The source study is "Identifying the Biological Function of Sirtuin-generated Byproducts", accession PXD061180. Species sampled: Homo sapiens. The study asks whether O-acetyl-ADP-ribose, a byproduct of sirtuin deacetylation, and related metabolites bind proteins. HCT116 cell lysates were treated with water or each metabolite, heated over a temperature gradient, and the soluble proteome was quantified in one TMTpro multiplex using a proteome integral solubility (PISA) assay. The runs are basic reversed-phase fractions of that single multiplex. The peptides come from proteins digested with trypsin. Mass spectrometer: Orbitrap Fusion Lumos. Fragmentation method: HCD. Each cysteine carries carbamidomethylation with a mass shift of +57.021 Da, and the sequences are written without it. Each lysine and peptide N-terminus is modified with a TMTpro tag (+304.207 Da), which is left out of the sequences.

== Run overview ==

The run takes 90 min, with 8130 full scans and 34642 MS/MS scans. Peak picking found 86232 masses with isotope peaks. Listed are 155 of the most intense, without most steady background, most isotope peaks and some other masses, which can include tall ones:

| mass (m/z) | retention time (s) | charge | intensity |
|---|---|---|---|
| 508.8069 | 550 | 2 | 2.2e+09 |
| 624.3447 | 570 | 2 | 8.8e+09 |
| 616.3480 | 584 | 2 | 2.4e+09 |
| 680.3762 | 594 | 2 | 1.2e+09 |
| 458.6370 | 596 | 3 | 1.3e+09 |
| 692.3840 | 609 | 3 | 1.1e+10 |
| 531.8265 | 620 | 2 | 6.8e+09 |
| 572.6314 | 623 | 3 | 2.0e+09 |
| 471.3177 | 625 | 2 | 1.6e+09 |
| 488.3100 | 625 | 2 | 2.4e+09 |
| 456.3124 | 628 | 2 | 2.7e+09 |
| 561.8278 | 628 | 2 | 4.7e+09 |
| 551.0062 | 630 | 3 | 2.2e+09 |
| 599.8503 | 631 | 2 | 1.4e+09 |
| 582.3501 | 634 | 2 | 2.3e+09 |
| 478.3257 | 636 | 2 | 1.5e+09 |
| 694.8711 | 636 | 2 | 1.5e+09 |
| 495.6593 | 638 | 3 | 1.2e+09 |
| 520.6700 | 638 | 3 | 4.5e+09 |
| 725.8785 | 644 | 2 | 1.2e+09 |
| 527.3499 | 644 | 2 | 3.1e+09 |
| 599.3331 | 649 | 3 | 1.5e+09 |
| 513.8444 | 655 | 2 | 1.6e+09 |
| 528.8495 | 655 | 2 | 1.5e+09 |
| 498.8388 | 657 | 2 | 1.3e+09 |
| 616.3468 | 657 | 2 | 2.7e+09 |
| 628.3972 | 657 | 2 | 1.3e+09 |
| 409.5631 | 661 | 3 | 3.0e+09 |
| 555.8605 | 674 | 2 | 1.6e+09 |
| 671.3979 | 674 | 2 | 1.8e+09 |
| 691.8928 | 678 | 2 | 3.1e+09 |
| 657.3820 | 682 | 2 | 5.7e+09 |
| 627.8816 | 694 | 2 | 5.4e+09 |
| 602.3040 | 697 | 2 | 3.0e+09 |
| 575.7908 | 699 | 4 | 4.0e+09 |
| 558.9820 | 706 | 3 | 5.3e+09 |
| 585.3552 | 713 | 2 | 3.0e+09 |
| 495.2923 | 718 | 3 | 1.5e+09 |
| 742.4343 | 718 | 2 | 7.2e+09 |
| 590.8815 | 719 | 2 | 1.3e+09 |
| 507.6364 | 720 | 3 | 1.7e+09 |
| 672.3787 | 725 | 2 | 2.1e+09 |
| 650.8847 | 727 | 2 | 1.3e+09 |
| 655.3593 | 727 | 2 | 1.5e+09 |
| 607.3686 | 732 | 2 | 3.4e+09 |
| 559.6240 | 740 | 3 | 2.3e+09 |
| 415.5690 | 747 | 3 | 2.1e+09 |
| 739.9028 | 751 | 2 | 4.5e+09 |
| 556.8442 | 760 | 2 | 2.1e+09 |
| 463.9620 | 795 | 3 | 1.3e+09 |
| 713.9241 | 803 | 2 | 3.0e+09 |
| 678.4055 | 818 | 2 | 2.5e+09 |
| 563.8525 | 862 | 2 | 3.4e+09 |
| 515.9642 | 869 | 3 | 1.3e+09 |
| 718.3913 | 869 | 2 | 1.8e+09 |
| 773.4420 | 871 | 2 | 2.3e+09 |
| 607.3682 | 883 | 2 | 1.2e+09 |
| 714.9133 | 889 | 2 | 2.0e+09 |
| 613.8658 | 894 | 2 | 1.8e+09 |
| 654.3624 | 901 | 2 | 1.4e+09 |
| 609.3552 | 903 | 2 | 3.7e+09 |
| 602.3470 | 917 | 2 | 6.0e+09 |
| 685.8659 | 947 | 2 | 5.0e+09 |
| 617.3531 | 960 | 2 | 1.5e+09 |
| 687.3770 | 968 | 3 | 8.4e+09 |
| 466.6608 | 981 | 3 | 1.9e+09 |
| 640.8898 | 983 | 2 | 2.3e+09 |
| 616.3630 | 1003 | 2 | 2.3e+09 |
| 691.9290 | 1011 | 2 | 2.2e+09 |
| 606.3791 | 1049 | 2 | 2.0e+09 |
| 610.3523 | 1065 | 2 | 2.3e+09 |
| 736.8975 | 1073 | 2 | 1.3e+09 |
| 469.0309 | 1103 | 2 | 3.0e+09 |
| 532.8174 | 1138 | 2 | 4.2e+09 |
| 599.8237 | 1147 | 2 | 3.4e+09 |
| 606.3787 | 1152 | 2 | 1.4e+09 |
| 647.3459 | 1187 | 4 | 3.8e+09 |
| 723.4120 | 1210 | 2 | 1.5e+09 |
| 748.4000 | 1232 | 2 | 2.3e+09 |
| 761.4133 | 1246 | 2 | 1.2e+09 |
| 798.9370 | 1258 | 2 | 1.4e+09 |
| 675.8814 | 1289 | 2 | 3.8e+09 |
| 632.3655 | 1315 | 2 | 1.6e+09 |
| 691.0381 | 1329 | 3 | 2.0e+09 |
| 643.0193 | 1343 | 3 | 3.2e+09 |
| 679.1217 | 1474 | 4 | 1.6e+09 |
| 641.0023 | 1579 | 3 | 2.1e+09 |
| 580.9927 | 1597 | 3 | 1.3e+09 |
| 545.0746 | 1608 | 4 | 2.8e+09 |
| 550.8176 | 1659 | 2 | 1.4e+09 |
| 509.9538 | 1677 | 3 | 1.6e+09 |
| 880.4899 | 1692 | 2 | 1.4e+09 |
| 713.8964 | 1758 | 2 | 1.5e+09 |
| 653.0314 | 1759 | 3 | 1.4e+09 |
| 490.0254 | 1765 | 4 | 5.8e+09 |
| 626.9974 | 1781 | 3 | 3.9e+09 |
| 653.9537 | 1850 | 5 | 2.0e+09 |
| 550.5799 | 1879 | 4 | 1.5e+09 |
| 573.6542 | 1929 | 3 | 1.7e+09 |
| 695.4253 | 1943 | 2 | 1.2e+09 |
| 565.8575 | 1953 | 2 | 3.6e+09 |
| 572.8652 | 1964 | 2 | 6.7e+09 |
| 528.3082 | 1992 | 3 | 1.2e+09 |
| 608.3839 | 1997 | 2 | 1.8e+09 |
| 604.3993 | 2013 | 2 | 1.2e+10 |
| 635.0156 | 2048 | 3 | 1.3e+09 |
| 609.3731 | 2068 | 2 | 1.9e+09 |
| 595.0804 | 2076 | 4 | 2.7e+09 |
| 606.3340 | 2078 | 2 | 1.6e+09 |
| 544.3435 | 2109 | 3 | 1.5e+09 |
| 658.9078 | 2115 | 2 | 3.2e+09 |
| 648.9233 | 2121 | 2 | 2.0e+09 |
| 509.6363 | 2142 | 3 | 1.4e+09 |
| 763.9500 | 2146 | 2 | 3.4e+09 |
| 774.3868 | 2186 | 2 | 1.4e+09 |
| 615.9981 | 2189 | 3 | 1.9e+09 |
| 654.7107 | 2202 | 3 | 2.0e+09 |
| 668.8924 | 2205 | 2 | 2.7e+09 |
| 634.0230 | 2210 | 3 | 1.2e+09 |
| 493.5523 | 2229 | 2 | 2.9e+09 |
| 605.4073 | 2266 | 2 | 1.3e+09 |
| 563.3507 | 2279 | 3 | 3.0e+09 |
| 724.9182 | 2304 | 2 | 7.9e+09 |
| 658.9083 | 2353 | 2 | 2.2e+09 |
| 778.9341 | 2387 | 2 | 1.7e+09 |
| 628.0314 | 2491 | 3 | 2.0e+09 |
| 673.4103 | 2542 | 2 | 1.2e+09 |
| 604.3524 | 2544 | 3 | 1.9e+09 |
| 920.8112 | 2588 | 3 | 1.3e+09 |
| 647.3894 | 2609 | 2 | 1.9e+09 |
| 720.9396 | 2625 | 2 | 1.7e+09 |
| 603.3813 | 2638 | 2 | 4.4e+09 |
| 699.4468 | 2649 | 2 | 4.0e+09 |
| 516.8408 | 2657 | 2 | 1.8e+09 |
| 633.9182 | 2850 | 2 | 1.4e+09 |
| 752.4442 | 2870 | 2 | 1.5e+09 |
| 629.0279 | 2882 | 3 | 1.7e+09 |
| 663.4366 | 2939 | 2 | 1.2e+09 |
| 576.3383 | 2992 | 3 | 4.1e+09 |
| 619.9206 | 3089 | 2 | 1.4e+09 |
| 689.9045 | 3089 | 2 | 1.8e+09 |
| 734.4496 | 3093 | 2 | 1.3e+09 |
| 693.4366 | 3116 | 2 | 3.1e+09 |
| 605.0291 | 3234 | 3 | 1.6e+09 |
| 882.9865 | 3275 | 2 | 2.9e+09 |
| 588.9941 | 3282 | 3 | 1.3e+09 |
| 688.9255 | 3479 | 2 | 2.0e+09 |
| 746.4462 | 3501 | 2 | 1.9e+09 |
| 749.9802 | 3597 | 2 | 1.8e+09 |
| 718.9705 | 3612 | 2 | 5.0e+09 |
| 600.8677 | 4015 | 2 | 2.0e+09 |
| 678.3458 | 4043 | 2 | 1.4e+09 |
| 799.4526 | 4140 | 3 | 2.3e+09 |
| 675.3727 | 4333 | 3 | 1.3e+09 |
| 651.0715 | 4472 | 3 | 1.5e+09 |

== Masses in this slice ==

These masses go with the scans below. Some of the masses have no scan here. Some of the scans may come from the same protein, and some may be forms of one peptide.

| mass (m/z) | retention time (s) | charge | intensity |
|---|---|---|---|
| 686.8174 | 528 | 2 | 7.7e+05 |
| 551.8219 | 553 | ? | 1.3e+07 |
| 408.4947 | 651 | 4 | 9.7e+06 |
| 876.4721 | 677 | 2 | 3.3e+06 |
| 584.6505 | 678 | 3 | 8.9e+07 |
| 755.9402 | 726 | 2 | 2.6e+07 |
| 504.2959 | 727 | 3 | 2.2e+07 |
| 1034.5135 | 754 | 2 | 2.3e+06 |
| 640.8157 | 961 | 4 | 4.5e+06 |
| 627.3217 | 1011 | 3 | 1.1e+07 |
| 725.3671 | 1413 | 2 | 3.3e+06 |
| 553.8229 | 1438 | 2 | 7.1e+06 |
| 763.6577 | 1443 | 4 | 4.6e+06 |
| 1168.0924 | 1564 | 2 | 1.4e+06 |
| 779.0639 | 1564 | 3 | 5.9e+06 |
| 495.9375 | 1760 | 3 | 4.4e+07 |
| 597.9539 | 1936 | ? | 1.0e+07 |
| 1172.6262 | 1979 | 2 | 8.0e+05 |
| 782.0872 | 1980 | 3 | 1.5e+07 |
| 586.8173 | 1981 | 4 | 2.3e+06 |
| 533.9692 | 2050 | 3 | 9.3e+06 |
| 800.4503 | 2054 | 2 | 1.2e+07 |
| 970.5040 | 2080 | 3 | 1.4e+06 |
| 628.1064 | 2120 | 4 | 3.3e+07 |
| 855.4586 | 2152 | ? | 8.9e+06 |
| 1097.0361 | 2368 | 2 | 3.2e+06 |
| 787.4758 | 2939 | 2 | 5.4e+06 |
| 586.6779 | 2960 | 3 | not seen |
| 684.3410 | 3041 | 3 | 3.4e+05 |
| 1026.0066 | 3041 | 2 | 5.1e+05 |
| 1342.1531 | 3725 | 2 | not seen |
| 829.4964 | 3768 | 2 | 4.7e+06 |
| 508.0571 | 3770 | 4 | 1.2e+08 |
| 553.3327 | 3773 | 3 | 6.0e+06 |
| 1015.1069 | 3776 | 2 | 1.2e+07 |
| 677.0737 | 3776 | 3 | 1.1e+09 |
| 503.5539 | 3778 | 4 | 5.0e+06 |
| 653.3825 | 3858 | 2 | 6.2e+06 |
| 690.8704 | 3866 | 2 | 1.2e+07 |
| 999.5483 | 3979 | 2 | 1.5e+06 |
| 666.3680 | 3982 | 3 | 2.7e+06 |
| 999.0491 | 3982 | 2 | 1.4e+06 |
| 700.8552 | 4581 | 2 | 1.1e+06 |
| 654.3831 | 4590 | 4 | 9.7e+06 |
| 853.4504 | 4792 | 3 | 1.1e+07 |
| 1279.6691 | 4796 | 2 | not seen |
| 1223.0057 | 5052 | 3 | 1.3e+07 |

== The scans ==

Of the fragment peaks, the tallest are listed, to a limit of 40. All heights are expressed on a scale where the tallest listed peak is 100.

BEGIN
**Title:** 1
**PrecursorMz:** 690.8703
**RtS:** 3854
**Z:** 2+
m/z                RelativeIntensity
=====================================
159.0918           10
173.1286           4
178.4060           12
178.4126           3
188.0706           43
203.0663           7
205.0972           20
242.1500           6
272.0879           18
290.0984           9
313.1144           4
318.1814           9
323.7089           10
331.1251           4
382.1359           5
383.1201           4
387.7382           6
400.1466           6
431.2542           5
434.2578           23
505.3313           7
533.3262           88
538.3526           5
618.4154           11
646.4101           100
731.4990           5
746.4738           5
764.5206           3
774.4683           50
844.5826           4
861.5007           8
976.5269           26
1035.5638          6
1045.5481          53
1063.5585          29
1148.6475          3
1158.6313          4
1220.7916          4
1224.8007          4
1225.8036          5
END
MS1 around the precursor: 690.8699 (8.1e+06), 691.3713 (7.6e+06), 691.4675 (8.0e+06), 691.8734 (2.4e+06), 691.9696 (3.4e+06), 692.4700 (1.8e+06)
Sequence: EVIQSDSLW
Probability correct: 0.99
Protein: Protein disulfide-isomerase A6 (PDIA6, Q15084)
Peak labels: {"imm. W": 159.09, "int(SD)": 203.07, "y1": 205.10, "int(IQ)": 242.15, "int(SDS-H2O)": 272.09, "int(SDS)": 290.10, "int(QSD-H2O)": 313.11, "y2": 318.18, "int(QSD)": 331.13, "b1": 434.26, "a2": 505.33, "b2": 533.33, "a3": 618.42, "b3": 646.41, "a4": 746.47, "b4": 774.47, "b5": 861.50, "b6": 976.53, "a7": 1035.56, "b7-H2O": 1045.55, "b7": 1063.56, "b8-H2O": 1158.63}

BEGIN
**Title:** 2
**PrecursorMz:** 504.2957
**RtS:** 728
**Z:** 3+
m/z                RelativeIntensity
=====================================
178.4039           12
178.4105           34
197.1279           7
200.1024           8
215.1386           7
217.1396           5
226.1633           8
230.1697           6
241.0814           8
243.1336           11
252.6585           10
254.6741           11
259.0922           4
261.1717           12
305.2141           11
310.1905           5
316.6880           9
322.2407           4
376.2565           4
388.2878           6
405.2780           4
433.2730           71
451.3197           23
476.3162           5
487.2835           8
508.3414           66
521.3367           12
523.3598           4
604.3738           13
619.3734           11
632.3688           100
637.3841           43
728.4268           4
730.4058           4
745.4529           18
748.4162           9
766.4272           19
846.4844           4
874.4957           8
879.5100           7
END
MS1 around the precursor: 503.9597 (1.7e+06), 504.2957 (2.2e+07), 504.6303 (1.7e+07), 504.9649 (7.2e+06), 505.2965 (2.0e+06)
Sequence: QAQLEEGK
Probability correct: 0.98
Protein: Pre-mRNA-splicing factor ISY1 homolog (ISY1, Q9ULR0)
Peak labels: {"int(AQ)": 200.10, "int(LE-CO)": 215.14, "y1++": 226.16, "int(EE-H2O)": 241.08, "int(LE)": 243.13, "y2++": 254.67, "int(EE)": 259.09, "cleaved tag": 305.21, "y3-H2O++": 310.19, "a1": 405.28, "b1": 433.27, "y1": 451.32, "a2": 476.32, "b2-NH3": 487.28, "y2": 508.34, "a3": 604.37, "y3-H2O": 619.37, "b3": 632.37, "y3": 637.38, "b4-NH3": 728.43, "b4": 745.45, "y4-H2O": 748.42, "y4": 766.43, "b5": 874.50, "y5": 879.51}

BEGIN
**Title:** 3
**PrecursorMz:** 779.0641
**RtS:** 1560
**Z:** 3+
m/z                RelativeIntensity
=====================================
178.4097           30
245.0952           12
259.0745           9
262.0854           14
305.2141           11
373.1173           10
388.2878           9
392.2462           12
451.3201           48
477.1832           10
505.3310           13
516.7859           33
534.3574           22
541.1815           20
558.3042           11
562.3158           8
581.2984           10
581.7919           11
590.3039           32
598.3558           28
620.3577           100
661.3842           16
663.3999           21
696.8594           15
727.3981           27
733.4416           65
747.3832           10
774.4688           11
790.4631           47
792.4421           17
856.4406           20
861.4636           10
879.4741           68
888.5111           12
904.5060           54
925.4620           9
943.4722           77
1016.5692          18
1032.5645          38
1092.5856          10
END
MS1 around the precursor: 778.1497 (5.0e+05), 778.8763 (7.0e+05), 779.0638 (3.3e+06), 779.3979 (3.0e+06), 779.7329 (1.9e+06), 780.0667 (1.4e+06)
Sequence: SLDIGNQM[Oxidation]NVSEEM[Oxidation]K
Probability correct: 0.99
Protein: SCY1-like protein 2 (SCYL2, Q6P3W7)
Peak labels: {"int(M[Oxidation]N)": 262.09, "cleaved tag": 305.21, "b1": 392.25, "y1": 451.32, "b2": 505.33, "y2-CH4SO": 534.36, "y2": 598.36, "b3": 620.36, "y3-CH4SO": 663.40, "y3": 727.40, "b4": 733.44, "b5": 790.46, "y4-CH4SO": 792.44, "y4": 856.44, "y5-CH4SO": 879.47, "b6": 904.51, "y5-H2O": 925.46, "y5": 943.47, "b7": 1032.56, "y7-CH4SO": 1092.59}

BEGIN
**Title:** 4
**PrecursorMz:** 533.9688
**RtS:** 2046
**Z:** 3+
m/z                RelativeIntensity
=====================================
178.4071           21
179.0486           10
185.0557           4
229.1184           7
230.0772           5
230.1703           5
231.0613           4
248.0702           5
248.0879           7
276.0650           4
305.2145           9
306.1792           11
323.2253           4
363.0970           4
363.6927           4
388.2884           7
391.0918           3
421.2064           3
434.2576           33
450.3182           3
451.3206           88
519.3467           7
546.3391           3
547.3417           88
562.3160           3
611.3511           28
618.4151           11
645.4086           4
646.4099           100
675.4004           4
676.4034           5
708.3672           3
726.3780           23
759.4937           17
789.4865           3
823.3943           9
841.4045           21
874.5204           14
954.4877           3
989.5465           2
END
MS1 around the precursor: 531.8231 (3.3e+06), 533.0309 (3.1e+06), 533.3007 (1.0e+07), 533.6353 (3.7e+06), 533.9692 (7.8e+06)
Sequence: ELVLDN[Deamidated]CK
Probability correct: 0.99
Protein: Acidic leucine-rich nuclear phosphoprotein 32 family member B (ANP32B, Q92688)
Peak labels: {"int(LD)": 229.12, "int(DN[Deamidated])": 231.06, "int(N[Deamidated]C-CO)": 248.07, "int(N[Deamidated]C)": 276.07, "cleaved tag": 305.21, "y2++": 306.18, "y3++": 363.69, "int(DN[Deamidated]C)": 391.09, "y4++": 421.21, "b1": 434.26, "y1": 451.32, "a2": 519.35, "b2": 547.34, "y2": 611.35, "a3": 618.42, "b3": 646.41, "y3-H2O": 708.37, "y3": 726.38, "b4": 759.49, "y4-H2O": 823.39, "y4": 841.40, "b5": 874.52, "y5": 954.49, "b6": 989.55}

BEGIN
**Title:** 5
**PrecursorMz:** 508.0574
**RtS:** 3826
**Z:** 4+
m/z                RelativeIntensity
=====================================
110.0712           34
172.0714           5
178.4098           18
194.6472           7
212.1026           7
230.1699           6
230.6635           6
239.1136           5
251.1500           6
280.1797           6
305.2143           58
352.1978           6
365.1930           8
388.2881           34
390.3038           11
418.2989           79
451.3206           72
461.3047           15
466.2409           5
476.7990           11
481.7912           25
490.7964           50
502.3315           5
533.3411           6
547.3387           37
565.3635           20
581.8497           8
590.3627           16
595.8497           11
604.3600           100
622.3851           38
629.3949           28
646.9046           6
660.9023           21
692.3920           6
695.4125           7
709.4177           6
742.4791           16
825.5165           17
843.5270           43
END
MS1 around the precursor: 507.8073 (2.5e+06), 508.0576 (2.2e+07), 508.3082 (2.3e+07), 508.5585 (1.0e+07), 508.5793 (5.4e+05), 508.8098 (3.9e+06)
Sequence: LPNLTHLNLSGNK
Probability correct: 0.99
Protein: Acidic leucine-rich nuclear phosphoprotein 32 family member B (ANP32B, Q92688)
Peak labels: {"imm. H": 110.07, "int(GN)": 172.07, "int(PN)": 212.10, "int(TH)": 239.11, "int(HL)": 251.15, "cleaved tag": 305.21, "int(LTH)": 352.20, "int(HLN)": 365.19, "a1": 390.30, "b1": 418.30, "y1": 451.32, "int(NLTH)": 466.24, "b6-H2O++": 481.79, "b6++": 490.80, "b7++": 547.34, "y2": 565.36, "b8-NH3++": 595.85, "b8++": 604.36, "y3": 622.39, "b3": 629.39, "b9++": 660.90, "y4-NH3": 692.39, "b10-H2O++": 695.41, "y4": 709.42, "b4": 742.48, "b5-H2O": 825.52, "b5": 843.53}

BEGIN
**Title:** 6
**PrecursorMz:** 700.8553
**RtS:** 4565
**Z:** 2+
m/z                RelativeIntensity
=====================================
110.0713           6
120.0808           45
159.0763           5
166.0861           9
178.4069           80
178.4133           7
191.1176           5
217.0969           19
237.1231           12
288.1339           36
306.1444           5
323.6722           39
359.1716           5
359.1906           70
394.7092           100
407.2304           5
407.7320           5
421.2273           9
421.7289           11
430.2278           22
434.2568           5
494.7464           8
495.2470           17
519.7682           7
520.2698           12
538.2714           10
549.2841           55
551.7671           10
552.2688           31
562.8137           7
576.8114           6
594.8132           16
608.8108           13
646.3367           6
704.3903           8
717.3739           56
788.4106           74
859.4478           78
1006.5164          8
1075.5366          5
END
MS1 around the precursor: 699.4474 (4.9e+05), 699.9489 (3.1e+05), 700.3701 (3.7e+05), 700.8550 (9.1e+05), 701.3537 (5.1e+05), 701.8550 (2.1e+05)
Sequence: EDPAAAFSAAF
Probability correct: 0.99
Protein: Vasculin-like protein 1 (GPBP1L1, Q9HC44)
Peak labels: {"imm. F": 120.08, "y1": 166.09, "y2": 237.12, "int(AFS-H2O)": 288.13, "int(AFS)": 306.14, "b1": 434.26, "b2": 549.28, "b3": 646.34, "b4": 717.37, "b5": 788.41, "b6": 859.45, "b7": 1006.52, "b8-H2O": 1075.54}

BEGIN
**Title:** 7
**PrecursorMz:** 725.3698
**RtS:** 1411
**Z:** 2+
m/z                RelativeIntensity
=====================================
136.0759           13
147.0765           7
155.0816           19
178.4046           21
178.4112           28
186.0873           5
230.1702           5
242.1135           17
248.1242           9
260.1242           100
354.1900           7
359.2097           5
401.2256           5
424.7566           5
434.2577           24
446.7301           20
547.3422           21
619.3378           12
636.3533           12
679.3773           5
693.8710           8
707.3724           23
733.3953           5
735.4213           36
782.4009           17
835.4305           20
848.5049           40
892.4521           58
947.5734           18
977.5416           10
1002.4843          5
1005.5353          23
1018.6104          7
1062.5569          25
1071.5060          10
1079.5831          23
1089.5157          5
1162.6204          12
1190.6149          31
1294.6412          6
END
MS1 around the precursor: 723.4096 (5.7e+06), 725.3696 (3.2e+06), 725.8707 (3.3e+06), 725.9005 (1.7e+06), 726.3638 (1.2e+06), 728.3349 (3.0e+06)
Sequence: ELCQGLGQPGS
Probability correct: 0.99
Protein: Ribonuclease inhibitor (RNH1, P13489)
Peak labels: {"int(PG)": 155.08, "int(QG)": 186.09, "y3-H2O": 242.11, "y3": 260.12, "b1": 434.26, "b2": 547.34, "a3": 679.38, "b3": 707.37, "b4": 835.43, "b5": 892.45, "a6": 977.54, "b6": 1005.54, "b7": 1062.56, "a8": 1162.62, "b8": 1190.61}

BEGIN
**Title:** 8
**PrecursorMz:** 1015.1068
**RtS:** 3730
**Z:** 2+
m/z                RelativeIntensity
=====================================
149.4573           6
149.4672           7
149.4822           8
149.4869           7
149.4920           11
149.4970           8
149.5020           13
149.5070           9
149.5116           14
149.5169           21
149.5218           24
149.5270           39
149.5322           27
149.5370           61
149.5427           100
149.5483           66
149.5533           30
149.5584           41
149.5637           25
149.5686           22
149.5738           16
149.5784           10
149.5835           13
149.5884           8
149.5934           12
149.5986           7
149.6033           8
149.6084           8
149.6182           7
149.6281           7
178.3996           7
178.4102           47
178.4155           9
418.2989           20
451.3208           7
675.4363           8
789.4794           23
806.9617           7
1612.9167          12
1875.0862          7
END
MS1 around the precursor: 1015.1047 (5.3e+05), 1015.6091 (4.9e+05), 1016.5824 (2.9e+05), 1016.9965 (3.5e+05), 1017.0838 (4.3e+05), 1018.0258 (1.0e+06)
Sequence: LPNLTHLNLSGNK
Probability correct: 0.60
Protein: Acidic leucine-rich nuclear phosphoprotein 32 family member B (ANP32B, Q92688), if the peptide is right
Peak labels: {"b1": 418.30, "y1": 451.32}

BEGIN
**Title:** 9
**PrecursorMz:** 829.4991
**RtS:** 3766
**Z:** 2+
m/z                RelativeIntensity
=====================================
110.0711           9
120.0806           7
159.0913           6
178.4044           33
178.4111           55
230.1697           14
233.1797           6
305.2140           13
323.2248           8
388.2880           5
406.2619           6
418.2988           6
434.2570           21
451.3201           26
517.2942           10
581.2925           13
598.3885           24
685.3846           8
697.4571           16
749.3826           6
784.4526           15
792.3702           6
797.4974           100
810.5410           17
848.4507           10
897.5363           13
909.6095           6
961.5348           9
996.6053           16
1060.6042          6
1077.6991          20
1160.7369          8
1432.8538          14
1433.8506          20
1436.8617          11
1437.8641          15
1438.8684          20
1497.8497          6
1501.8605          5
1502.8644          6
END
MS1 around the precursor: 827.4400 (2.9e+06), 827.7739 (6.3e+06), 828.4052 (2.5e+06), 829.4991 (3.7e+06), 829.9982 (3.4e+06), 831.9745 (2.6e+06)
Sequence: EM[Oxidation]PAVLVFK
Probability correct: 0.99
Protein: Protein disulfide-isomerase TMX3 (TMX3, Q96JJ7)
Peak labels: {"imm. F": 120.08, "cleaved tag": 305.21, "a1": 406.26, "b1": 434.26, "y1": 451.32, "b2-CH4SO": 517.29, "b2": 581.29, "y2": 598.39, "b4-CH4SO": 685.38, "y3": 697.46, "b4": 749.38, "b5-CH4SO": 784.45, "precursor-CH4SO++": 797.50, "y4": 810.54, "b5": 848.45, "b6-CH4SO": 897.54, "y5": 909.61, "b6": 961.53, "b7-CH4SO": 996.61, "b7": 1060.60, "y7": 1077.70, "y8-CH4SO": 1160.74}

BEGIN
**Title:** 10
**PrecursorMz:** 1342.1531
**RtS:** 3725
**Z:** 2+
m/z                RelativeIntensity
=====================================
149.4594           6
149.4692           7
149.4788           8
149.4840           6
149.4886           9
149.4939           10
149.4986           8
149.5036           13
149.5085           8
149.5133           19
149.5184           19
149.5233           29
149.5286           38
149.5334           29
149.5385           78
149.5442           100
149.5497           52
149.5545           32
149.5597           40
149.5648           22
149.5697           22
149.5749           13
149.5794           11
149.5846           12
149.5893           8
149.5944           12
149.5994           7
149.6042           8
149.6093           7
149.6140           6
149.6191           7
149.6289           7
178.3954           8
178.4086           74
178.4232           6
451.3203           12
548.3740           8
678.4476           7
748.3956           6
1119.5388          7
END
Sequence: WEQGQADYMGADSFDNIK
Probability correct: 0.60
Protein: Glycogenin-1 (GYG1, P46976), if the peptide is right
Peak labels: {"y1": 451.32, "y3": 678.45, "b3": 748.40, "b7": 1119.54}

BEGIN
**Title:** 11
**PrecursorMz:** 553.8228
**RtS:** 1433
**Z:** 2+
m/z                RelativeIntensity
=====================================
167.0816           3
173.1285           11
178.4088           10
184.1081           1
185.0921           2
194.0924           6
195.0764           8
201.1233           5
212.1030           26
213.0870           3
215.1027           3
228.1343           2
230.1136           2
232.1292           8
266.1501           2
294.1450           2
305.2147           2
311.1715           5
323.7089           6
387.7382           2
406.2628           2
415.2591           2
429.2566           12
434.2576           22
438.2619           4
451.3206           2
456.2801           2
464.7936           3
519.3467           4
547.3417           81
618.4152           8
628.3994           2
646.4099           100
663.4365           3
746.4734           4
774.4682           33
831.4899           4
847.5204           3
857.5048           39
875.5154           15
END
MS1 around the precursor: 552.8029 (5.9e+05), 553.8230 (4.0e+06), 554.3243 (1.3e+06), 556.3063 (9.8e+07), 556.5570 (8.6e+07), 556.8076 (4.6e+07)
Sequence: ELVQTVN
Probability correct: 0.95
Protein: Thrombospondin-1 (THBS1, P07996)
Peak labels: {"int(TV-CO)": 173.13, "int(TV)": 201.12, "int(QT-H2O)": 212.10, "y2-NH3": 215.10, "int(VQ)": 228.13, "int(QT)": 230.11, "y2": 232.13, "cleaved tag": 305.21, "a1": 406.26, "b1": 434.26, "a2": 519.35, "b2": 547.34, "a3": 618.42, "b3-H2O": 628.40, "b3": 646.41, "a4": 746.47, "b4": 774.47, "a5": 847.52, "b5-H2O": 857.50, "b5": 875.52}

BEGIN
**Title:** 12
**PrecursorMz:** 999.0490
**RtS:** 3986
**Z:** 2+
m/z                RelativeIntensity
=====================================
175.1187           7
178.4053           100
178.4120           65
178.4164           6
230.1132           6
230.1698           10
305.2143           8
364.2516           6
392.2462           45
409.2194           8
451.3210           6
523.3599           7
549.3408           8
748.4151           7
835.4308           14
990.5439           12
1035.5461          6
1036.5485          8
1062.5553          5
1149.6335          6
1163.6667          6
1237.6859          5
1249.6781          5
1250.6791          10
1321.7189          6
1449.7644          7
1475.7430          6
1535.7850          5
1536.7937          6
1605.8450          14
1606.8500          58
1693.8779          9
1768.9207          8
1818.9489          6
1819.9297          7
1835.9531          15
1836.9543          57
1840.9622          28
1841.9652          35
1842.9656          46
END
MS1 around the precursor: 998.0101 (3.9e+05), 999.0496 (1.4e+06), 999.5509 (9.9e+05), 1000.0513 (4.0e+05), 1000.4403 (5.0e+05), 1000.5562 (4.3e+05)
Sequence: SPSTATLSLPSLEAYR
Probability correct: 0.90
Protein: Nuclear factor of activated T-cells, cytoplasmic 1 (NFATC1, O95644)
Peak labels: {"y1": 175.12, "cleaved tag": 305.21, "a1": 364.25, "b1": 392.25, "y3": 409.22, "b5": 748.42, "y7": 835.43, "y9": 1035.55, "y11": 1249.68, "y15": 1605.85}

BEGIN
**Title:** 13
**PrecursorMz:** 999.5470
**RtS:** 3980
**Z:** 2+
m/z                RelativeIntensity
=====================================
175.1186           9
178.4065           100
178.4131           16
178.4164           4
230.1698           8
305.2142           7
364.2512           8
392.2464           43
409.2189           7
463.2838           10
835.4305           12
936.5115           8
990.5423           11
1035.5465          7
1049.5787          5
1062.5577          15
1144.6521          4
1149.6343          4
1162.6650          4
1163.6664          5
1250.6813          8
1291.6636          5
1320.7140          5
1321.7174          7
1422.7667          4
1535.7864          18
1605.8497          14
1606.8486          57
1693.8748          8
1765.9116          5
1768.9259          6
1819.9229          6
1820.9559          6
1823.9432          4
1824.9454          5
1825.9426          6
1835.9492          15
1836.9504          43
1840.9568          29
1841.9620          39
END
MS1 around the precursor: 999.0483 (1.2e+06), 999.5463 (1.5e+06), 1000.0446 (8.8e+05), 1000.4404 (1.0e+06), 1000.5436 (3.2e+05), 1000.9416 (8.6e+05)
Sequence: SPSTATLSLPSLEAYR with an M+1 precursor
Probability correct: 0.85
Protein: Nuclear factor of activated T-cells, cytoplasmic 1 (NFATC1, O95644)
Peak labels: {"y1": 175.12, "cleaved tag": 305.21, "a1": 364.25, "b1": 392.25, "y3": 409.22, "y7": 835.43, "precursor-NH3++": 990.54, "y9": 1035.55, "b8": 1049.58, "b9-H2O": 1144.65, "b9": 1162.67, "b9 isotope": 1163.67, "y12": 1320.71, "y12 isotope": 1321.72, "y15": 1605.85, "y15 isotope": 1606.85}

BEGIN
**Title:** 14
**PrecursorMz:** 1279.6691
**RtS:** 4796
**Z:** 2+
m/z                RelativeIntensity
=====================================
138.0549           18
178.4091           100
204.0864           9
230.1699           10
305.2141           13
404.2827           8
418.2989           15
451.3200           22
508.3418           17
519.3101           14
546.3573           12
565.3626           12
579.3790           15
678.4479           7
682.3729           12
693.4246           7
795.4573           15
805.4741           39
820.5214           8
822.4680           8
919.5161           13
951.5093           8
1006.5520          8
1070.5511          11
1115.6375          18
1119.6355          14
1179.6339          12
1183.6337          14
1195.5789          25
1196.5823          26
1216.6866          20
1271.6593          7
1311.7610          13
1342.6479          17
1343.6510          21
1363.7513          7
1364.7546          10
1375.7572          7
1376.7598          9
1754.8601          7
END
Sequence: LQFEEEDFPSLNPEAGK
Probability correct: 0.99
Protein: Vasculin-like protein 1 (GPBP1L1, Q9HC44)
Peak labels: {"cleaved tag": 305.21, "b1": 418.30, "y1": 451.32, "y2": 508.34, "b2": 546.36, "y3": 579.38, "b3": 693.42, "y5": 805.47, "b4": 822.47, "y6": 919.52, "b5": 951.51, "y8": 1119.64, "b7": 1195.58, "b7 isotope": 1196.58, "y9": 1216.69, "b8": 1342.65, "b8 isotope": 1343.65, "y10": 1363.75, "y10 isotope": 1364.75}

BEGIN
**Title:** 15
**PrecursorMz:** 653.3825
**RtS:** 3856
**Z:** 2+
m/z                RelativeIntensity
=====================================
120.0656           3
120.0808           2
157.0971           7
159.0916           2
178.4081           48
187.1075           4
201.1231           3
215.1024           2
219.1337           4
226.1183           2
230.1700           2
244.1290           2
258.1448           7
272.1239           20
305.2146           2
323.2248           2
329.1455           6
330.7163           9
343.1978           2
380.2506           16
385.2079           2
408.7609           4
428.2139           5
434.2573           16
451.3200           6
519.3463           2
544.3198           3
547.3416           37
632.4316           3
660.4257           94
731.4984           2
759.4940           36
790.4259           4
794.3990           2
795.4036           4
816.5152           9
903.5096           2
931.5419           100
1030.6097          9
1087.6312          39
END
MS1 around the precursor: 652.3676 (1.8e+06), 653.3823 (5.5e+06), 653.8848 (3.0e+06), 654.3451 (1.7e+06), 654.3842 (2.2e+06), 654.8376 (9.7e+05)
Sequence: EILVGDVGVT
Probability correct: 0.99
Protein: Destrin (DSTN, P60981)
Peak labels: {"y1": 120.07, "int(VG)": 157.10, "int(DV-CO)": 187.11, "y2-H2O": 201.12, "int(DV)": 215.10, "y2": 219.13, "y3-H2O": 258.14, "int(VGD)": 272.12, "cleaved tag": 305.21, "int(GDVG)": 329.15, "int(LVGD)": 385.21, "b1": 434.26, "a2": 519.35, "b2": 547.34, "a3": 632.43, "b3": 660.43, "a4": 731.50, "b4": 759.49, "b5": 816.52, "b6": 931.54, "b7": 1030.61, "b8": 1087.63}

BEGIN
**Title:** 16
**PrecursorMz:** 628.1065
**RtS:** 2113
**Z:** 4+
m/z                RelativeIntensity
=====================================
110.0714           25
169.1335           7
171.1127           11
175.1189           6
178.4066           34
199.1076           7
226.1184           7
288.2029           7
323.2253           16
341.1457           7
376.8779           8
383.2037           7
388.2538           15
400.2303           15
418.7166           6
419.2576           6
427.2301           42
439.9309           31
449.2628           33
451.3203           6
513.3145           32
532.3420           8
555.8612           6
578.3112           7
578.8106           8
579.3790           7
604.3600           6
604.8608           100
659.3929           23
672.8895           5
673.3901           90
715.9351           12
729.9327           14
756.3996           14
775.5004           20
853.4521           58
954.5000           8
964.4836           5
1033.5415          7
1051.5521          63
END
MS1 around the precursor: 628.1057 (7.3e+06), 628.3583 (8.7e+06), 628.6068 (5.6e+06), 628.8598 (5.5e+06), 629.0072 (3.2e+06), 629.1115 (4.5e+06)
Sequence: not identified

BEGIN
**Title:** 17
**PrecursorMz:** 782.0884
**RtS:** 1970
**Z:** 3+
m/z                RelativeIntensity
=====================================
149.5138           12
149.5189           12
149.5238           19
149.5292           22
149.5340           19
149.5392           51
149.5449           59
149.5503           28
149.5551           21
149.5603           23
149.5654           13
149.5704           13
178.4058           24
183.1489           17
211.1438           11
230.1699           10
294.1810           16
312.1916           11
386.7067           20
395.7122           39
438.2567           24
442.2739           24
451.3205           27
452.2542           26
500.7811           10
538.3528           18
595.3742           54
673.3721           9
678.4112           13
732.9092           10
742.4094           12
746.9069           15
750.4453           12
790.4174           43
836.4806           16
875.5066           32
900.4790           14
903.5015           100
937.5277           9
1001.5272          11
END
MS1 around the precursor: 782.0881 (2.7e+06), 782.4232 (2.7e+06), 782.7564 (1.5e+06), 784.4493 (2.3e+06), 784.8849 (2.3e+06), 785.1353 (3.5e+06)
Sequence: HGFSGIPITETGTM[Oxidation]GSK
Probability correct: 0.99
Protein: Inosine-5'-monophosphate dehydrogenase 1 (IMPDH1, P20839)
Peak labels: {"int(IP-CO)": 183.15, "int(IP)": 211.14, "int(PIT-H2O)": 294.18, "int(PIT)": 312.19, "b5-H2O++": 386.71, "b5++": 395.71, "b1": 442.27, "y1": 451.32, "b6++": 452.25, "b7++": 500.78, "y2": 538.35, "y3": 595.37, "y4-CH4SO": 678.41, "y4": 742.41, "b5": 790.42, "y6-CH4SO": 836.48, "a6": 875.51, "y6": 900.48, "b6": 903.50, "y7-CH4SO": 937.53, "y7": 1001.53}

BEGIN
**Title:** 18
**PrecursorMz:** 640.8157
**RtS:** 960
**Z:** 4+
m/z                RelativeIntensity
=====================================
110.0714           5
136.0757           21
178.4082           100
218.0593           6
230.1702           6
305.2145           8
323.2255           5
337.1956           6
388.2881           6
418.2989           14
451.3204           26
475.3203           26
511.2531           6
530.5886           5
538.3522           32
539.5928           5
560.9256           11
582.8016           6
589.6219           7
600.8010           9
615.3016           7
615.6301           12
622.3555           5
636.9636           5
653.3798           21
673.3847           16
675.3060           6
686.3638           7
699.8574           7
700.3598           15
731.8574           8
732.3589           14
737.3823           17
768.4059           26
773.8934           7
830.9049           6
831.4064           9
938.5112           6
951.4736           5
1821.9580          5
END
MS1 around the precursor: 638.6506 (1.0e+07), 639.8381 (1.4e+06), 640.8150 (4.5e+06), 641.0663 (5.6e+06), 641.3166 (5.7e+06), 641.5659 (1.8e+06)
Sequence: LGM[Oxidation]DYDGRPHCGLDDSK
Probability correct: 0.99
Protein: 3'-5' exoribonuclease 1 (ERI1, Q8IV48)
Peak labels: {"imm. H": 110.07, "imm. Y": 136.08, "int(CG)": 218.06, "cleaved tag": 305.21, "b1": 418.30, "y1": 451.32, "b2": 475.32, "y2": 538.35, "b3": 622.36, "y3": 653.38, "b4-CH4SO": 673.38, "b10++": 731.86, "b4": 737.38, "y4": 768.41, "y12++": 830.90, "y12++ isotope": 831.41, "y6": 938.51, "b6-CH4SO": 951.47}

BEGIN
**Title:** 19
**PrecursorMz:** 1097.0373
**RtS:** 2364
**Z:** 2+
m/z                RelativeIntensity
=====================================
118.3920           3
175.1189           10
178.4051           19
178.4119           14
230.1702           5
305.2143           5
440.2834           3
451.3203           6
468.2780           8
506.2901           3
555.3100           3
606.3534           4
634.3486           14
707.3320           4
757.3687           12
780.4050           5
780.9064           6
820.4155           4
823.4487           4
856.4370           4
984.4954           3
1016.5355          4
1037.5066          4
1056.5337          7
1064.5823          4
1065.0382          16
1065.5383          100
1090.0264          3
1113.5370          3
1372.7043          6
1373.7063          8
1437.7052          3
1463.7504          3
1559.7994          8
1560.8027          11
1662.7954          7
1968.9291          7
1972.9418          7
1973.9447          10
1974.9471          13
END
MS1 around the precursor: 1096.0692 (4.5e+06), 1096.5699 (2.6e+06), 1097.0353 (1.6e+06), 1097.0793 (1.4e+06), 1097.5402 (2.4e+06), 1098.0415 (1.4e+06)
Sequence: YSSDVQEM[Oxidation]ILSSATADR
Probability correct: 0.90
Protein: Stalled ribosome sensor GCN1 (GCN1, Q92616)
Peak labels: {"y1": 175.12, "cleaved tag": 305.21, "a1": 440.28, "b1": 468.28, "b2": 555.31, "y7": 707.33, "b4": 757.37, "y8": 820.42, "b5": 856.44, "b6": 984.50, "y10-CH4SO": 1016.54, "precursor-CH4SO++": 1065.04, "b7": 1113.54, "y13-CH4SO": 1372.70, "y13-CH4SO isotope": 1373.71}

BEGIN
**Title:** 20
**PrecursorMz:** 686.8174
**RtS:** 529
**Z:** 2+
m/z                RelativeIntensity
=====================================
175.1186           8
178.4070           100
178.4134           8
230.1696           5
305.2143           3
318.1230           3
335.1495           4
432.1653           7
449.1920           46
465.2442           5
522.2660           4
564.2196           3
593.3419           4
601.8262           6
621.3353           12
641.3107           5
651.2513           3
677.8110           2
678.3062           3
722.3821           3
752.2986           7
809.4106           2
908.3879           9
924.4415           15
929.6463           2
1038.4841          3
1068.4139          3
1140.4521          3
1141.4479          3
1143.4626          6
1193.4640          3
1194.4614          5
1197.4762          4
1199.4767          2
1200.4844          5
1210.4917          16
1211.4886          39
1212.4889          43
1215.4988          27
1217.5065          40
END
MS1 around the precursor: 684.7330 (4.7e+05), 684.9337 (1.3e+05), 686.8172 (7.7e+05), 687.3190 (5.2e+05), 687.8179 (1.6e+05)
Sequence: CGVTSDNCR
Probability correct: 0.99
Protein: Ribonuclease inhibitor (RNH1, P13489)
Peak labels: {"y1": 175.12, "cleaved tag": 305.21, "y2-NH3": 318.12, "y2": 335.15, "y3-NH3": 432.17, "y3": 449.19, "b1": 465.24, "b2": 522.27, "y4": 564.22, "a3": 593.34, "b3": 621.34, "y5": 651.25, "precursor-H2O++": 677.81, "precursor-NH3++": 678.31, "b4": 722.38, "y6": 752.30, "b5": 809.41, "y8": 908.39, "b6": 924.44, "b7": 1038.48}

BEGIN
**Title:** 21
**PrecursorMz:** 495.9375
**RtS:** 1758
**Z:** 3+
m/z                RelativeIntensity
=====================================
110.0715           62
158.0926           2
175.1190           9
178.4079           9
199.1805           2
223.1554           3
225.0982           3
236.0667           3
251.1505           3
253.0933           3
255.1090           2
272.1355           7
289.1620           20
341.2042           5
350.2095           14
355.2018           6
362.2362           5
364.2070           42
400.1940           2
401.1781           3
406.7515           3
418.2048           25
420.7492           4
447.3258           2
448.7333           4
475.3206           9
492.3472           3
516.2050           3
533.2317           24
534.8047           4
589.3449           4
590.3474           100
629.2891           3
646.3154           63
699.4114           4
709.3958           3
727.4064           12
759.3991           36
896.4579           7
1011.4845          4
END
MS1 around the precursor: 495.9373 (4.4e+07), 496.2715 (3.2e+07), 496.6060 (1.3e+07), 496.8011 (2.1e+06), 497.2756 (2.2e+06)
Sequence: GLDHLLDENR
Probability correct: 0.99
Protein: Cullin-4A (CUL4A, Q13619)
Peak labels: {"imm. H": 110.07, "y1-NH3": 158.09, "y1": 175.12, "int(HL-CO)": 223.16, "int(DH-CO)": 225.10, "int(HL)": 251.15, "int(DH)": 253.09, "y2-NH3": 272.14, "y2": 289.16, "b4-H2O++": 355.20, "b1": 362.24, "b4++": 364.21, "y3-H2O": 400.19, "y3-NH3": 401.18, "y3": 418.20, "b5++": 420.75, "a2": 447.33, "y7++": 448.73, "b2": 475.32, "y4-NH3": 516.21, "y4": 533.23, "b7++": 534.80, "b3": 590.35, "y5-NH3": 629.29, "y5": 646.32, "a4": 699.41, "b4-H2O": 709.40, "b4": 727.41, "y6": 759.40, "y7": 896.46, "y8": 1011.48}

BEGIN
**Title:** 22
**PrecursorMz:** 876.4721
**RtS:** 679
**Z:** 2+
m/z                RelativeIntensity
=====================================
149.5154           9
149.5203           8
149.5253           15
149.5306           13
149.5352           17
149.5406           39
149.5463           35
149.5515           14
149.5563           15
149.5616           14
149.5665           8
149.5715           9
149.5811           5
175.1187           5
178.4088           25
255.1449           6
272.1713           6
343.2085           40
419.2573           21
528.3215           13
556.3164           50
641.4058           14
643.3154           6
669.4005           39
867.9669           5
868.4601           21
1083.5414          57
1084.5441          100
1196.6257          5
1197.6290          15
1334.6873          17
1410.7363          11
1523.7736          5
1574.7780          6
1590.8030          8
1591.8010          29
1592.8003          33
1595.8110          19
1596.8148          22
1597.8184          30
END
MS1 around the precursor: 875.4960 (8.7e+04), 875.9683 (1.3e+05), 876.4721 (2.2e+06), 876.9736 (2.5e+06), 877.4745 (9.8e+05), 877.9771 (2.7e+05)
Sequence: NHIPITEQGDAPR
Probability correct: 0.99
Protein: Gem-associated protein 6 (GEMIN6, Q8WXD5)
Peak labels: {"y1": 175.12, "y2-NH3": 255.14, "y2": 272.17, "y3": 343.21, "b1": 419.26, "a2": 528.32, "b2": 556.32, "a3": 641.41, "y6": 643.32, "b3": 669.40, "y10": 1083.54, "y11": 1196.63}

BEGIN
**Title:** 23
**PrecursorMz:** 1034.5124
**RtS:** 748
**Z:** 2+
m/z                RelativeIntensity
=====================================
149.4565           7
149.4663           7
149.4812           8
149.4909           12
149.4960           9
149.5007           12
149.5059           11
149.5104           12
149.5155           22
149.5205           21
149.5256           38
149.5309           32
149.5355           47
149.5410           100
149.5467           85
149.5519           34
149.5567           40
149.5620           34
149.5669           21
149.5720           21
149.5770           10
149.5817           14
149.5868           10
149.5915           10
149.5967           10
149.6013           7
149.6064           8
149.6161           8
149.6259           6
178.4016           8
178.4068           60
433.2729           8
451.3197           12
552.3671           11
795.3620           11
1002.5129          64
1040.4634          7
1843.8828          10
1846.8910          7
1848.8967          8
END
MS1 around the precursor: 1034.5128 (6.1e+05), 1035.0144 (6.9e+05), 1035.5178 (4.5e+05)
Sequence: QCSDSSAM[Oxidation]ESLTK
Probability correct: 0.90
Protein: Stalled ribosome sensor GCN1 (GCN1, Q92616)
Peak labels: {"b1": 433.27, "y1": 451.32, "y2": 552.37, "b4": 795.36, "precursor-CH4SO++": 1002.51, "b7": 1040.46}

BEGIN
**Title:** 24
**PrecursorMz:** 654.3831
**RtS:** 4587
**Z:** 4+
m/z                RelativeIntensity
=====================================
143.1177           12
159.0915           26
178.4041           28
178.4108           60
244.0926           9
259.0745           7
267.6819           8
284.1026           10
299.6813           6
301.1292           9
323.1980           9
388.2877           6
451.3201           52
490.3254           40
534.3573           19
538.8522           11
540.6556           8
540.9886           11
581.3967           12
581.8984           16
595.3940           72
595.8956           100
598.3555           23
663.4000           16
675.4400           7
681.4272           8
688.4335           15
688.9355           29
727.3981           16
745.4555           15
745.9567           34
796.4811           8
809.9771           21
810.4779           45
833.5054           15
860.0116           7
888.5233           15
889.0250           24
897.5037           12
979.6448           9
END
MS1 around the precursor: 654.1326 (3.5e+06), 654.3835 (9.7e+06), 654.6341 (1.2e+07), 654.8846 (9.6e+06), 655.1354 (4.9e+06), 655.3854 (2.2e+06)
Sequence: KLEPIWNEVGLEM[Oxidation]K
Probability correct: 0.99
Protein: Protein disulfide-isomerase TMX3 (TMX3, Q96JJ7)
Peak labels: {"imm. W": 159.09, "y2-CH4SO++": 267.68, "y2++": 299.68, "y1": 451.32, "b3++": 490.33, "y2-CH4SO": 534.36, "b4++": 538.85, "b5++": 595.39, "b5++ isotope": 595.90, "y2": 598.36, "y3-CH4SO": 663.40, "b6++": 688.43, "y3": 727.40, "b7++": 745.46, "b8++": 809.98, "y5-CH4SO": 833.51, "y5": 897.50, "b3": 979.64}

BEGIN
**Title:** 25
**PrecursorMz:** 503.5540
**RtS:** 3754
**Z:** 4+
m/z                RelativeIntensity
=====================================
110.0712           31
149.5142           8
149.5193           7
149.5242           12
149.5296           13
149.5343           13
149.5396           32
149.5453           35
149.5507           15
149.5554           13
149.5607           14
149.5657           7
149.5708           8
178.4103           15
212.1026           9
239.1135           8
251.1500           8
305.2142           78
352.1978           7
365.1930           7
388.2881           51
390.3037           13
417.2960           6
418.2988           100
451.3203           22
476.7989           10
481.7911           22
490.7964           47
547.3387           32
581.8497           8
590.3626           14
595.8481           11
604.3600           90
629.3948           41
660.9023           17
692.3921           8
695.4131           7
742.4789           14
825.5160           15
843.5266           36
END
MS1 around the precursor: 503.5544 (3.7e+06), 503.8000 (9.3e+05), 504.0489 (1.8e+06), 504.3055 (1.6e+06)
Against scan 5, the neutral mass is about 18.01 Da lighter. Shared peaks include that scan's b3, b4, b5, b6++, b7++, b8++, b9++ and y1.
Sequence: LPNLTHLNLS[Dehydrated]GNK
Probability correct: 0.90
Protein: Acidic leucine-rich nuclear phosphoprotein 32 family member B (ANP32B, Q92688)
Peak labels: {"imm. H": 110.07, "int(PN)": 212.10, "int(TH)": 239.11, "int(HL)": 251.15, "cleaved tag": 305.21, "int(LTH)": 352.20, "int(HLN)": 365.19, "a1": 390.30, "b1": 418.30, "y1": 451.32, "b6-H2O++": 481.79, "b6++": 490.80, "b7++": 547.34, "b8-NH3++": 595.85, "b8++": 604.36, "b3": 629.39, "b9++": 660.90, "b10++": 695.41, "b4": 742.48, "b5-H2O": 825.52, "b5": 843.53}

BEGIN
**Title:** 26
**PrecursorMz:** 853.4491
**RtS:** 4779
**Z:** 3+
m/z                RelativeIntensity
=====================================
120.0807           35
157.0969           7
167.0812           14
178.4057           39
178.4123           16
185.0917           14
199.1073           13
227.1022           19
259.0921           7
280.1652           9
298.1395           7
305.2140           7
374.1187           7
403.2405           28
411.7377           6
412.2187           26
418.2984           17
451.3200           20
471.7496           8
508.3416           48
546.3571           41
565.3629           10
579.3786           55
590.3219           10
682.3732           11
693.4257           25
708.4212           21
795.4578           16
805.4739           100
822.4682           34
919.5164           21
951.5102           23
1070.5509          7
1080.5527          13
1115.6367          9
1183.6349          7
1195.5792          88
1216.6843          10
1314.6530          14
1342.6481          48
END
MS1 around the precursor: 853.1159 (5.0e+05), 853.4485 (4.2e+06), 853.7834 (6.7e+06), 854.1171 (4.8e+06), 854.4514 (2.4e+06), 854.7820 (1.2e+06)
Same neutral mass as scan 14, at another charge and at about the same time. The peaks in common include scan 14's b7, b8, y1, y2, y3, y5, y6 and y9.
Sequence: LQFEEEDFPSLNPEAGK
Probability correct: 0.99
Protein: Vasculin-like protein 1 (GPBP1L1, Q9HC44)
Peak labels: {"imm. F": 120.08, "int(PS-CO)": 157.10, "int(PS-H2O)": 167.08, "int(PS)": 185.09, "int(PE-CO)": 199.11, "int(PE)": 227.10, "int(EE)": 259.09, "int(PEA)": 298.14, "cleaved tag": 305.21, "int(EED)": 374.12, "y5++": 403.24, "int(PSLN)": 412.22, "b1": 418.30, "y1": 451.32, "y2": 508.34, "b2": 546.36, "y3": 579.38, "b3": 693.43, "y4": 708.42, "y5": 805.47, "b4": 822.47, "y6": 919.52, "b5": 951.51, "b6": 1080.55, "b7": 1195.58, "y9": 1216.68, "a8": 1314.65, "b8": 1342.65}

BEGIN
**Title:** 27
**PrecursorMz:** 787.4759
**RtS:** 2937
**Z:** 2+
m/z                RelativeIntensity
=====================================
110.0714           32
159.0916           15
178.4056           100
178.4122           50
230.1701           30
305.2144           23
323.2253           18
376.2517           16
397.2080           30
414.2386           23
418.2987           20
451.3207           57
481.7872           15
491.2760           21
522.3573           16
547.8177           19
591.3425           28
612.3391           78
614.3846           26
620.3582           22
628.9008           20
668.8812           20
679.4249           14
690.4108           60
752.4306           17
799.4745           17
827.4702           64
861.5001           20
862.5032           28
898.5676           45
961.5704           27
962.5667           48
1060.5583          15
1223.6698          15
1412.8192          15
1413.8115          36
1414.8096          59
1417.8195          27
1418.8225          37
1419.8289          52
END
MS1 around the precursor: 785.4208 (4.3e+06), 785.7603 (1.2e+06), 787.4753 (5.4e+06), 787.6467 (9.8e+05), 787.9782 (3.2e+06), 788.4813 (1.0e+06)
Sequence: LSDLQVYK
Probability correct: 0.75
Protein: Cullin-4A (CUL4A, Q13619), if the peptide is right
Peak labels: {"cleaved tag": 305.21, "b1": 418.30, "y1": 451.32, "y2": 614.38, "b3": 620.36, "b5": 861.50}

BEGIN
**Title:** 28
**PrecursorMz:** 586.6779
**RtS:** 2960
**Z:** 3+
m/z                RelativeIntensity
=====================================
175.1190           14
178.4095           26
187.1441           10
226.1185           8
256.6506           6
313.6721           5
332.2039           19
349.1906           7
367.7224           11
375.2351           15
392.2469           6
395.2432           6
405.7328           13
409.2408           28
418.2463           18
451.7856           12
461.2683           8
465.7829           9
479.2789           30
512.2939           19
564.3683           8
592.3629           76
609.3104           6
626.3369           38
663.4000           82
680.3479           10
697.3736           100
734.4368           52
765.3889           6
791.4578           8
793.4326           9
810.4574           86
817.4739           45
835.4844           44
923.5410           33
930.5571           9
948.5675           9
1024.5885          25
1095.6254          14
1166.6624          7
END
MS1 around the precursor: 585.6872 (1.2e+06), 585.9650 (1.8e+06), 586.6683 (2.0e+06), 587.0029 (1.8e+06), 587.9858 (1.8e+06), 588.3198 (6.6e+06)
Sequence: SSLAATLLANHSLR
Probability correct: 0.99
Protein: Ribonuclease inhibitor (RNH1, P13489)
Peak labels: {"y1": 175.12, "y4++": 256.65, "y5++": 313.67, "y6++": 349.19, "y3": 375.24, "b1": 392.25, "y7++": 405.73, "b2-H2O": 461.27, "b2": 479.28, "y4": 512.29, "a3": 564.37, "b3": 592.36, "y5-NH3": 609.31, "y5": 626.34, "b4": 663.40, "y6-NH3": 680.35, "y6": 697.37, "b5": 734.44, "y7-NH3": 793.43, "y7": 810.46, "b6-H2O": 817.47, "b6": 835.48, "y8": 923.54, "b7-H2O": 930.56, "b7": 948.57, "y9": 1024.59, "y10": 1095.63, "y11": 1166.66}

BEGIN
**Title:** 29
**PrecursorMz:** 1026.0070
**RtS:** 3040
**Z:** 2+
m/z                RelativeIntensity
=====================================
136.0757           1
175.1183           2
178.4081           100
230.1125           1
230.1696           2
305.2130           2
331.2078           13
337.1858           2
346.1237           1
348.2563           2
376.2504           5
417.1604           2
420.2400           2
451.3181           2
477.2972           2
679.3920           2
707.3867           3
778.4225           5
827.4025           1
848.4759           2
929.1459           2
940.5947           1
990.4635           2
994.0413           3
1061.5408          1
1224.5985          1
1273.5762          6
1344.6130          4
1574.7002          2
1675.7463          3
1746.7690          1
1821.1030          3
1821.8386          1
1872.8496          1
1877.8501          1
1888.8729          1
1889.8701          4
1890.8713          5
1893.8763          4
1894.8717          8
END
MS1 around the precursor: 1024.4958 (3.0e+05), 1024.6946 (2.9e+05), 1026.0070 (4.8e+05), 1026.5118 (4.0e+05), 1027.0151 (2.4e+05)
Sequence: ATTEAPGEYFFSDGVR
Probability correct: 0.99
Protein: Inosine-5'-monophosphate dehydrogenase 1 (IMPDH1, P20839)
Peak labels: {"imm. Y": 136.08, "y1": 175.12, "cleaved tag": 305.21, "y3": 331.21, "a1": 348.26, "b1": 376.25, "b2": 477.30, "a4": 679.39, "b4": 707.39, "b5": 778.42, "y7": 827.40, "y8": 990.46, "b8": 1061.54, "b9": 1224.60, "y11": 1273.58, "y12": 1344.61, "y14": 1574.70, "y15": 1675.75}

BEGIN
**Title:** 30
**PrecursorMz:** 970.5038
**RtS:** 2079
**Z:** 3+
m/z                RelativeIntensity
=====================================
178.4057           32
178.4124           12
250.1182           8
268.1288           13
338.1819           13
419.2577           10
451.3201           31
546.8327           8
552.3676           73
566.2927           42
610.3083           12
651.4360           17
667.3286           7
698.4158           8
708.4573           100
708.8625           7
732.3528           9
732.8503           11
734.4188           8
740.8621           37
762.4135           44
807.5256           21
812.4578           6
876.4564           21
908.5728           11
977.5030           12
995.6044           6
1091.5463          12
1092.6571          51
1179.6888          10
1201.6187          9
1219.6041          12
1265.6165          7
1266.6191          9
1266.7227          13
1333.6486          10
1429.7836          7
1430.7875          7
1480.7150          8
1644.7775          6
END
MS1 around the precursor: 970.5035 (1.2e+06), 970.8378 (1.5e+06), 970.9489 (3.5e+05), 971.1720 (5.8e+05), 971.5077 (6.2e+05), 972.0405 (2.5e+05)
Sequence: NM[Oxidation]PVNTNQNFYSSPSTVGVTK
Probability correct: 0.99
Protein: SCY1-like protein 2 (SCYL2, Q6P3W7)
Peak labels: {"b1": 419.26, "y1": 451.32, "y8++": 546.83, "y2": 552.37, "b2": 566.29, "y3": 651.44, "b4-CH4SO": 698.42, "y4": 708.46, "a4": 734.42, "b4": 762.41, "y5": 807.53, "b5-CH4SO": 812.46, "b5": 876.46, "y6": 908.57, "b6": 977.50, "y7": 995.60, "b7": 1091.55, "y8": 1092.66, "y9": 1179.69, "b8": 1219.60, "y10": 1266.72, "b9": 1333.65, "y11": 1429.78, "y11 isotope": 1430.79, "b10": 1480.72}

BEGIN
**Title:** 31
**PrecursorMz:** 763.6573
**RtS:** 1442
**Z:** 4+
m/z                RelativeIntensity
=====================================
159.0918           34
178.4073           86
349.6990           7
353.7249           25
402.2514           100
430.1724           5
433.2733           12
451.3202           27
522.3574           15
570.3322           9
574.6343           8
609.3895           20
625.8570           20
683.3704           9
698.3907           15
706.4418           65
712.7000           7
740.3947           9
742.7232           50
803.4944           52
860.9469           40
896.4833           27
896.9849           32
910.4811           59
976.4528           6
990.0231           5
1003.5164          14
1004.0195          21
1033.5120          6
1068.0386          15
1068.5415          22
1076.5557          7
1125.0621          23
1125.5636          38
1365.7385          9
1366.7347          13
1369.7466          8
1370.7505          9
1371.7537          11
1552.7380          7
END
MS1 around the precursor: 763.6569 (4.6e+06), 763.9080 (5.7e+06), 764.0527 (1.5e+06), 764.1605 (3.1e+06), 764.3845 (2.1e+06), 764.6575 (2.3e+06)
Sequence: QHQPCRPIGTPSGVWENPPSAK
Probability correct: 0.99
Protein: Vasculin-like protein 1 (GPBP1L1, Q9HC44)
Peak labels: {"imm. W": 159.09, "b3++": 349.70, "y4++": 353.72, "y5++": 402.25, "int(WEN)": 430.17, "b1": 433.27, "y1": 451.32, "y2": 522.36, "b2": 570.33, "y3": 609.39, "b3": 698.39, "y4": 706.44, "b10++": 740.39, "y5": 803.49, "b13++": 860.95, "b14++": 910.48, "b15++": 1003.52, "b15++ isotope": 1004.02, "b16++": 1068.04, "b16++ isotope": 1068.54, "b17++": 1125.06, "b17++ isotope": 1125.56, "y10-H2O": 1370.75, "y10-H2O isotope": 1371.75}

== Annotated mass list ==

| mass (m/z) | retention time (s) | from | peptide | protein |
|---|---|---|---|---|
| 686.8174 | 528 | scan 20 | CGVTSDNCR | RNH1 |
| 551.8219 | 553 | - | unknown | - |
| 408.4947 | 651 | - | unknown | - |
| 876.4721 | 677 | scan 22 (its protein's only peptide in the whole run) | NHIPITEQGDAPR | GEMIN6 (rests on one peptide) |
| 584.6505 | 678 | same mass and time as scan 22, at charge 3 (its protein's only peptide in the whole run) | NHIPITEQGDAPR | GEMIN6 (rests on one peptide) |
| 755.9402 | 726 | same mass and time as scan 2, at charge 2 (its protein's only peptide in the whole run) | QAQLEEGK | ISY1 (rests on one peptide) |
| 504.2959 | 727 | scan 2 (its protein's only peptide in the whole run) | QAQLEEGK | ISY1 (rests on one peptide) |
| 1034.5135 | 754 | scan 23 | QCSDSSAM[Oxidation]ESLTK | GCN1 |
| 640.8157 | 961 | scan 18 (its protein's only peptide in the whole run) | LGM[Oxidation]DYDGRPHCGLDDSK | ERI1 (rests on one peptide) |
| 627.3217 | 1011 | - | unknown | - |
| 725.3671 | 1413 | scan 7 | ELCQGLGQPGS | RNH1 |
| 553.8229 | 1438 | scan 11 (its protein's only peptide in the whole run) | ELVQTVN | THBS1 (rests on one peptide) |
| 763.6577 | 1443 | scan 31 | QHQPCRPIGTPSGVWENPPSAK | GPBP1L1 |
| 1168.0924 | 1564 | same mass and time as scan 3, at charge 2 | SLDIGNQM[Oxidation]NVSEEM[Oxidation]K | SCYL2 |
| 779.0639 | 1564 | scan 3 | SLDIGNQM[Oxidation]NVSEEM[Oxidation]K | SCYL2 |
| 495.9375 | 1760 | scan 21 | GLDHLLDENR | CUL4A |
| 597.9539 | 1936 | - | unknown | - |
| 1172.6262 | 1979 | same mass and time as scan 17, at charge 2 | HGFSGIPITETGTM[Oxidation]GSK | IMPDH1 |
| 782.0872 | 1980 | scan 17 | HGFSGIPITETGTM[Oxidation]GSK | IMPDH1 |
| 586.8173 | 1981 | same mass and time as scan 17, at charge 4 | HGFSGIPITETGTM[Oxidation]GSK | IMPDH1 |
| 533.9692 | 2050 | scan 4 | ELVLDN[Deamidated]CK | ANP32B |
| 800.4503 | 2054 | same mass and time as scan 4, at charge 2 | ELVLDN[Deamidated]CK | ANP32B |
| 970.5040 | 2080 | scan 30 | NM[Oxidation]PVNTNQNFYSSPSTVGVTK | SCYL2 |
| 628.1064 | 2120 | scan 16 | unknown | - |
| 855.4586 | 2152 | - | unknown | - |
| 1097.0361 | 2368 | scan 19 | YSSDVQEM[Oxidation]ILSSATADR | GCN1 |
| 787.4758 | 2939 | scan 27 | LSDLQVYK (uncertain) | CUL4A, if the peptide is right |
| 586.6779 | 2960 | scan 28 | SSLAATLLANHSLR | RNH1 |
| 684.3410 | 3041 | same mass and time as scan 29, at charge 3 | ATTEAPGEYFFSDGVR | IMPDH1 |
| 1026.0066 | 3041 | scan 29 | ATTEAPGEYFFSDGVR | IMPDH1 |
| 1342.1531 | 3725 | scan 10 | WEQGQADYMGADSFDNIK (uncertain) | GYG1, if the peptide is right |
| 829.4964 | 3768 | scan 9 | EM[Oxidation]PAVLVFK | TMX3 |
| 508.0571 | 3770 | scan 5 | LPNLTHLNLSGNK | ANP32B |
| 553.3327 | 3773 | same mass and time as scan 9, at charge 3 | EM[Oxidation]PAVLVFK | TMX3 |
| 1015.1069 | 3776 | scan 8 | LPNLTHLNLSGNK (uncertain) | ANP32B, if the peptide is right |
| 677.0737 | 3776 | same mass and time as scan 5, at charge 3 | LPNLTHLNLSGNK | ANP32B |
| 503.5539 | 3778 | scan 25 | LPNLTHLNLS[Dehydrated]GNK | ANP32B |
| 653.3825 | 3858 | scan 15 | EILVGDVGVT | DSTN |
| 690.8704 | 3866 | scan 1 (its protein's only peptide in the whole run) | EVIQSDSLW | PDIA6 (rests on one peptide) |
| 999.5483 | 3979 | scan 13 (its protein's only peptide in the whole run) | SPSTATLSLPSLEAYR with an M+1 precursor | NFATC1 (rests on one peptide) |
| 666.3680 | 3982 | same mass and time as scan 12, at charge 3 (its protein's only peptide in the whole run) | SPSTATLSLPSLEAYR | NFATC1 (rests on one peptide) |
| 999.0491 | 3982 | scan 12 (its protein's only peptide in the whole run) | SPSTATLSLPSLEAYR | NFATC1 (rests on one peptide) |
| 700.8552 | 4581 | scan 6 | EDPAAAFSAAF | GPBP1L1 |
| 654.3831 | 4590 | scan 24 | KLEPIWNEVGLEM[Oxidation]K | TMX3 |
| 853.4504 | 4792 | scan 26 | LQFEEEDFPSLNPEAGK | GPBP1L1 |
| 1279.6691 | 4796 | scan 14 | LQFEEEDFPSLNPEAGK | GPBP1L1 |
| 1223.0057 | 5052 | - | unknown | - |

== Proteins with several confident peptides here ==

- Scans 3 and 30: 2 peptides of SCY1-like protein 2 (SCYL2, Q6P3W7). These scans cover residues 622-636 and 785-805 of its 929 residues.
- Scans 4, 5 and 25: 2 peptides of Acidic leucine-rich nuclear phosphoprotein 32 family member B (ANP32B, Q92688). These scans cover residues 21-28 and 87-99 of its 251 residues. Scan 8 may belong here too.
- Scans 6, 14, 26 and 31: 3 peptides of Vasculin-like protein 1 (GPBP1L1, Q9HC44). These scans cover residues 152-190 and 204-214 of its 474 residues.
- Scans 7, 20 and 28: 3 peptides of Ribonuclease inhibitor (RNH1, P13489). These scans cover residues 209-217, 360-370 and 388-401 of its 461 residues.
- Scans 9 and 24: 2 peptides of Protein disulfide-isomerase TMX3 (TMX3, Q96JJ7). These scans cover residues 58-71 and 196-204 of its 454 residues.
- Scans 17 and 29: 2 peptides of Inosine-5'-monophosphate dehydrogenase 1 (IMPDH1, P20839). These scans cover residues 137-153 and 392-407 of its 514 residues.
- Scans 19 and 23: 2 peptides of Stalled ribosome sensor GCN1 (GCN1, Q92616). These scans cover residues 328-340 and 2505-2521 of its 2671 residues.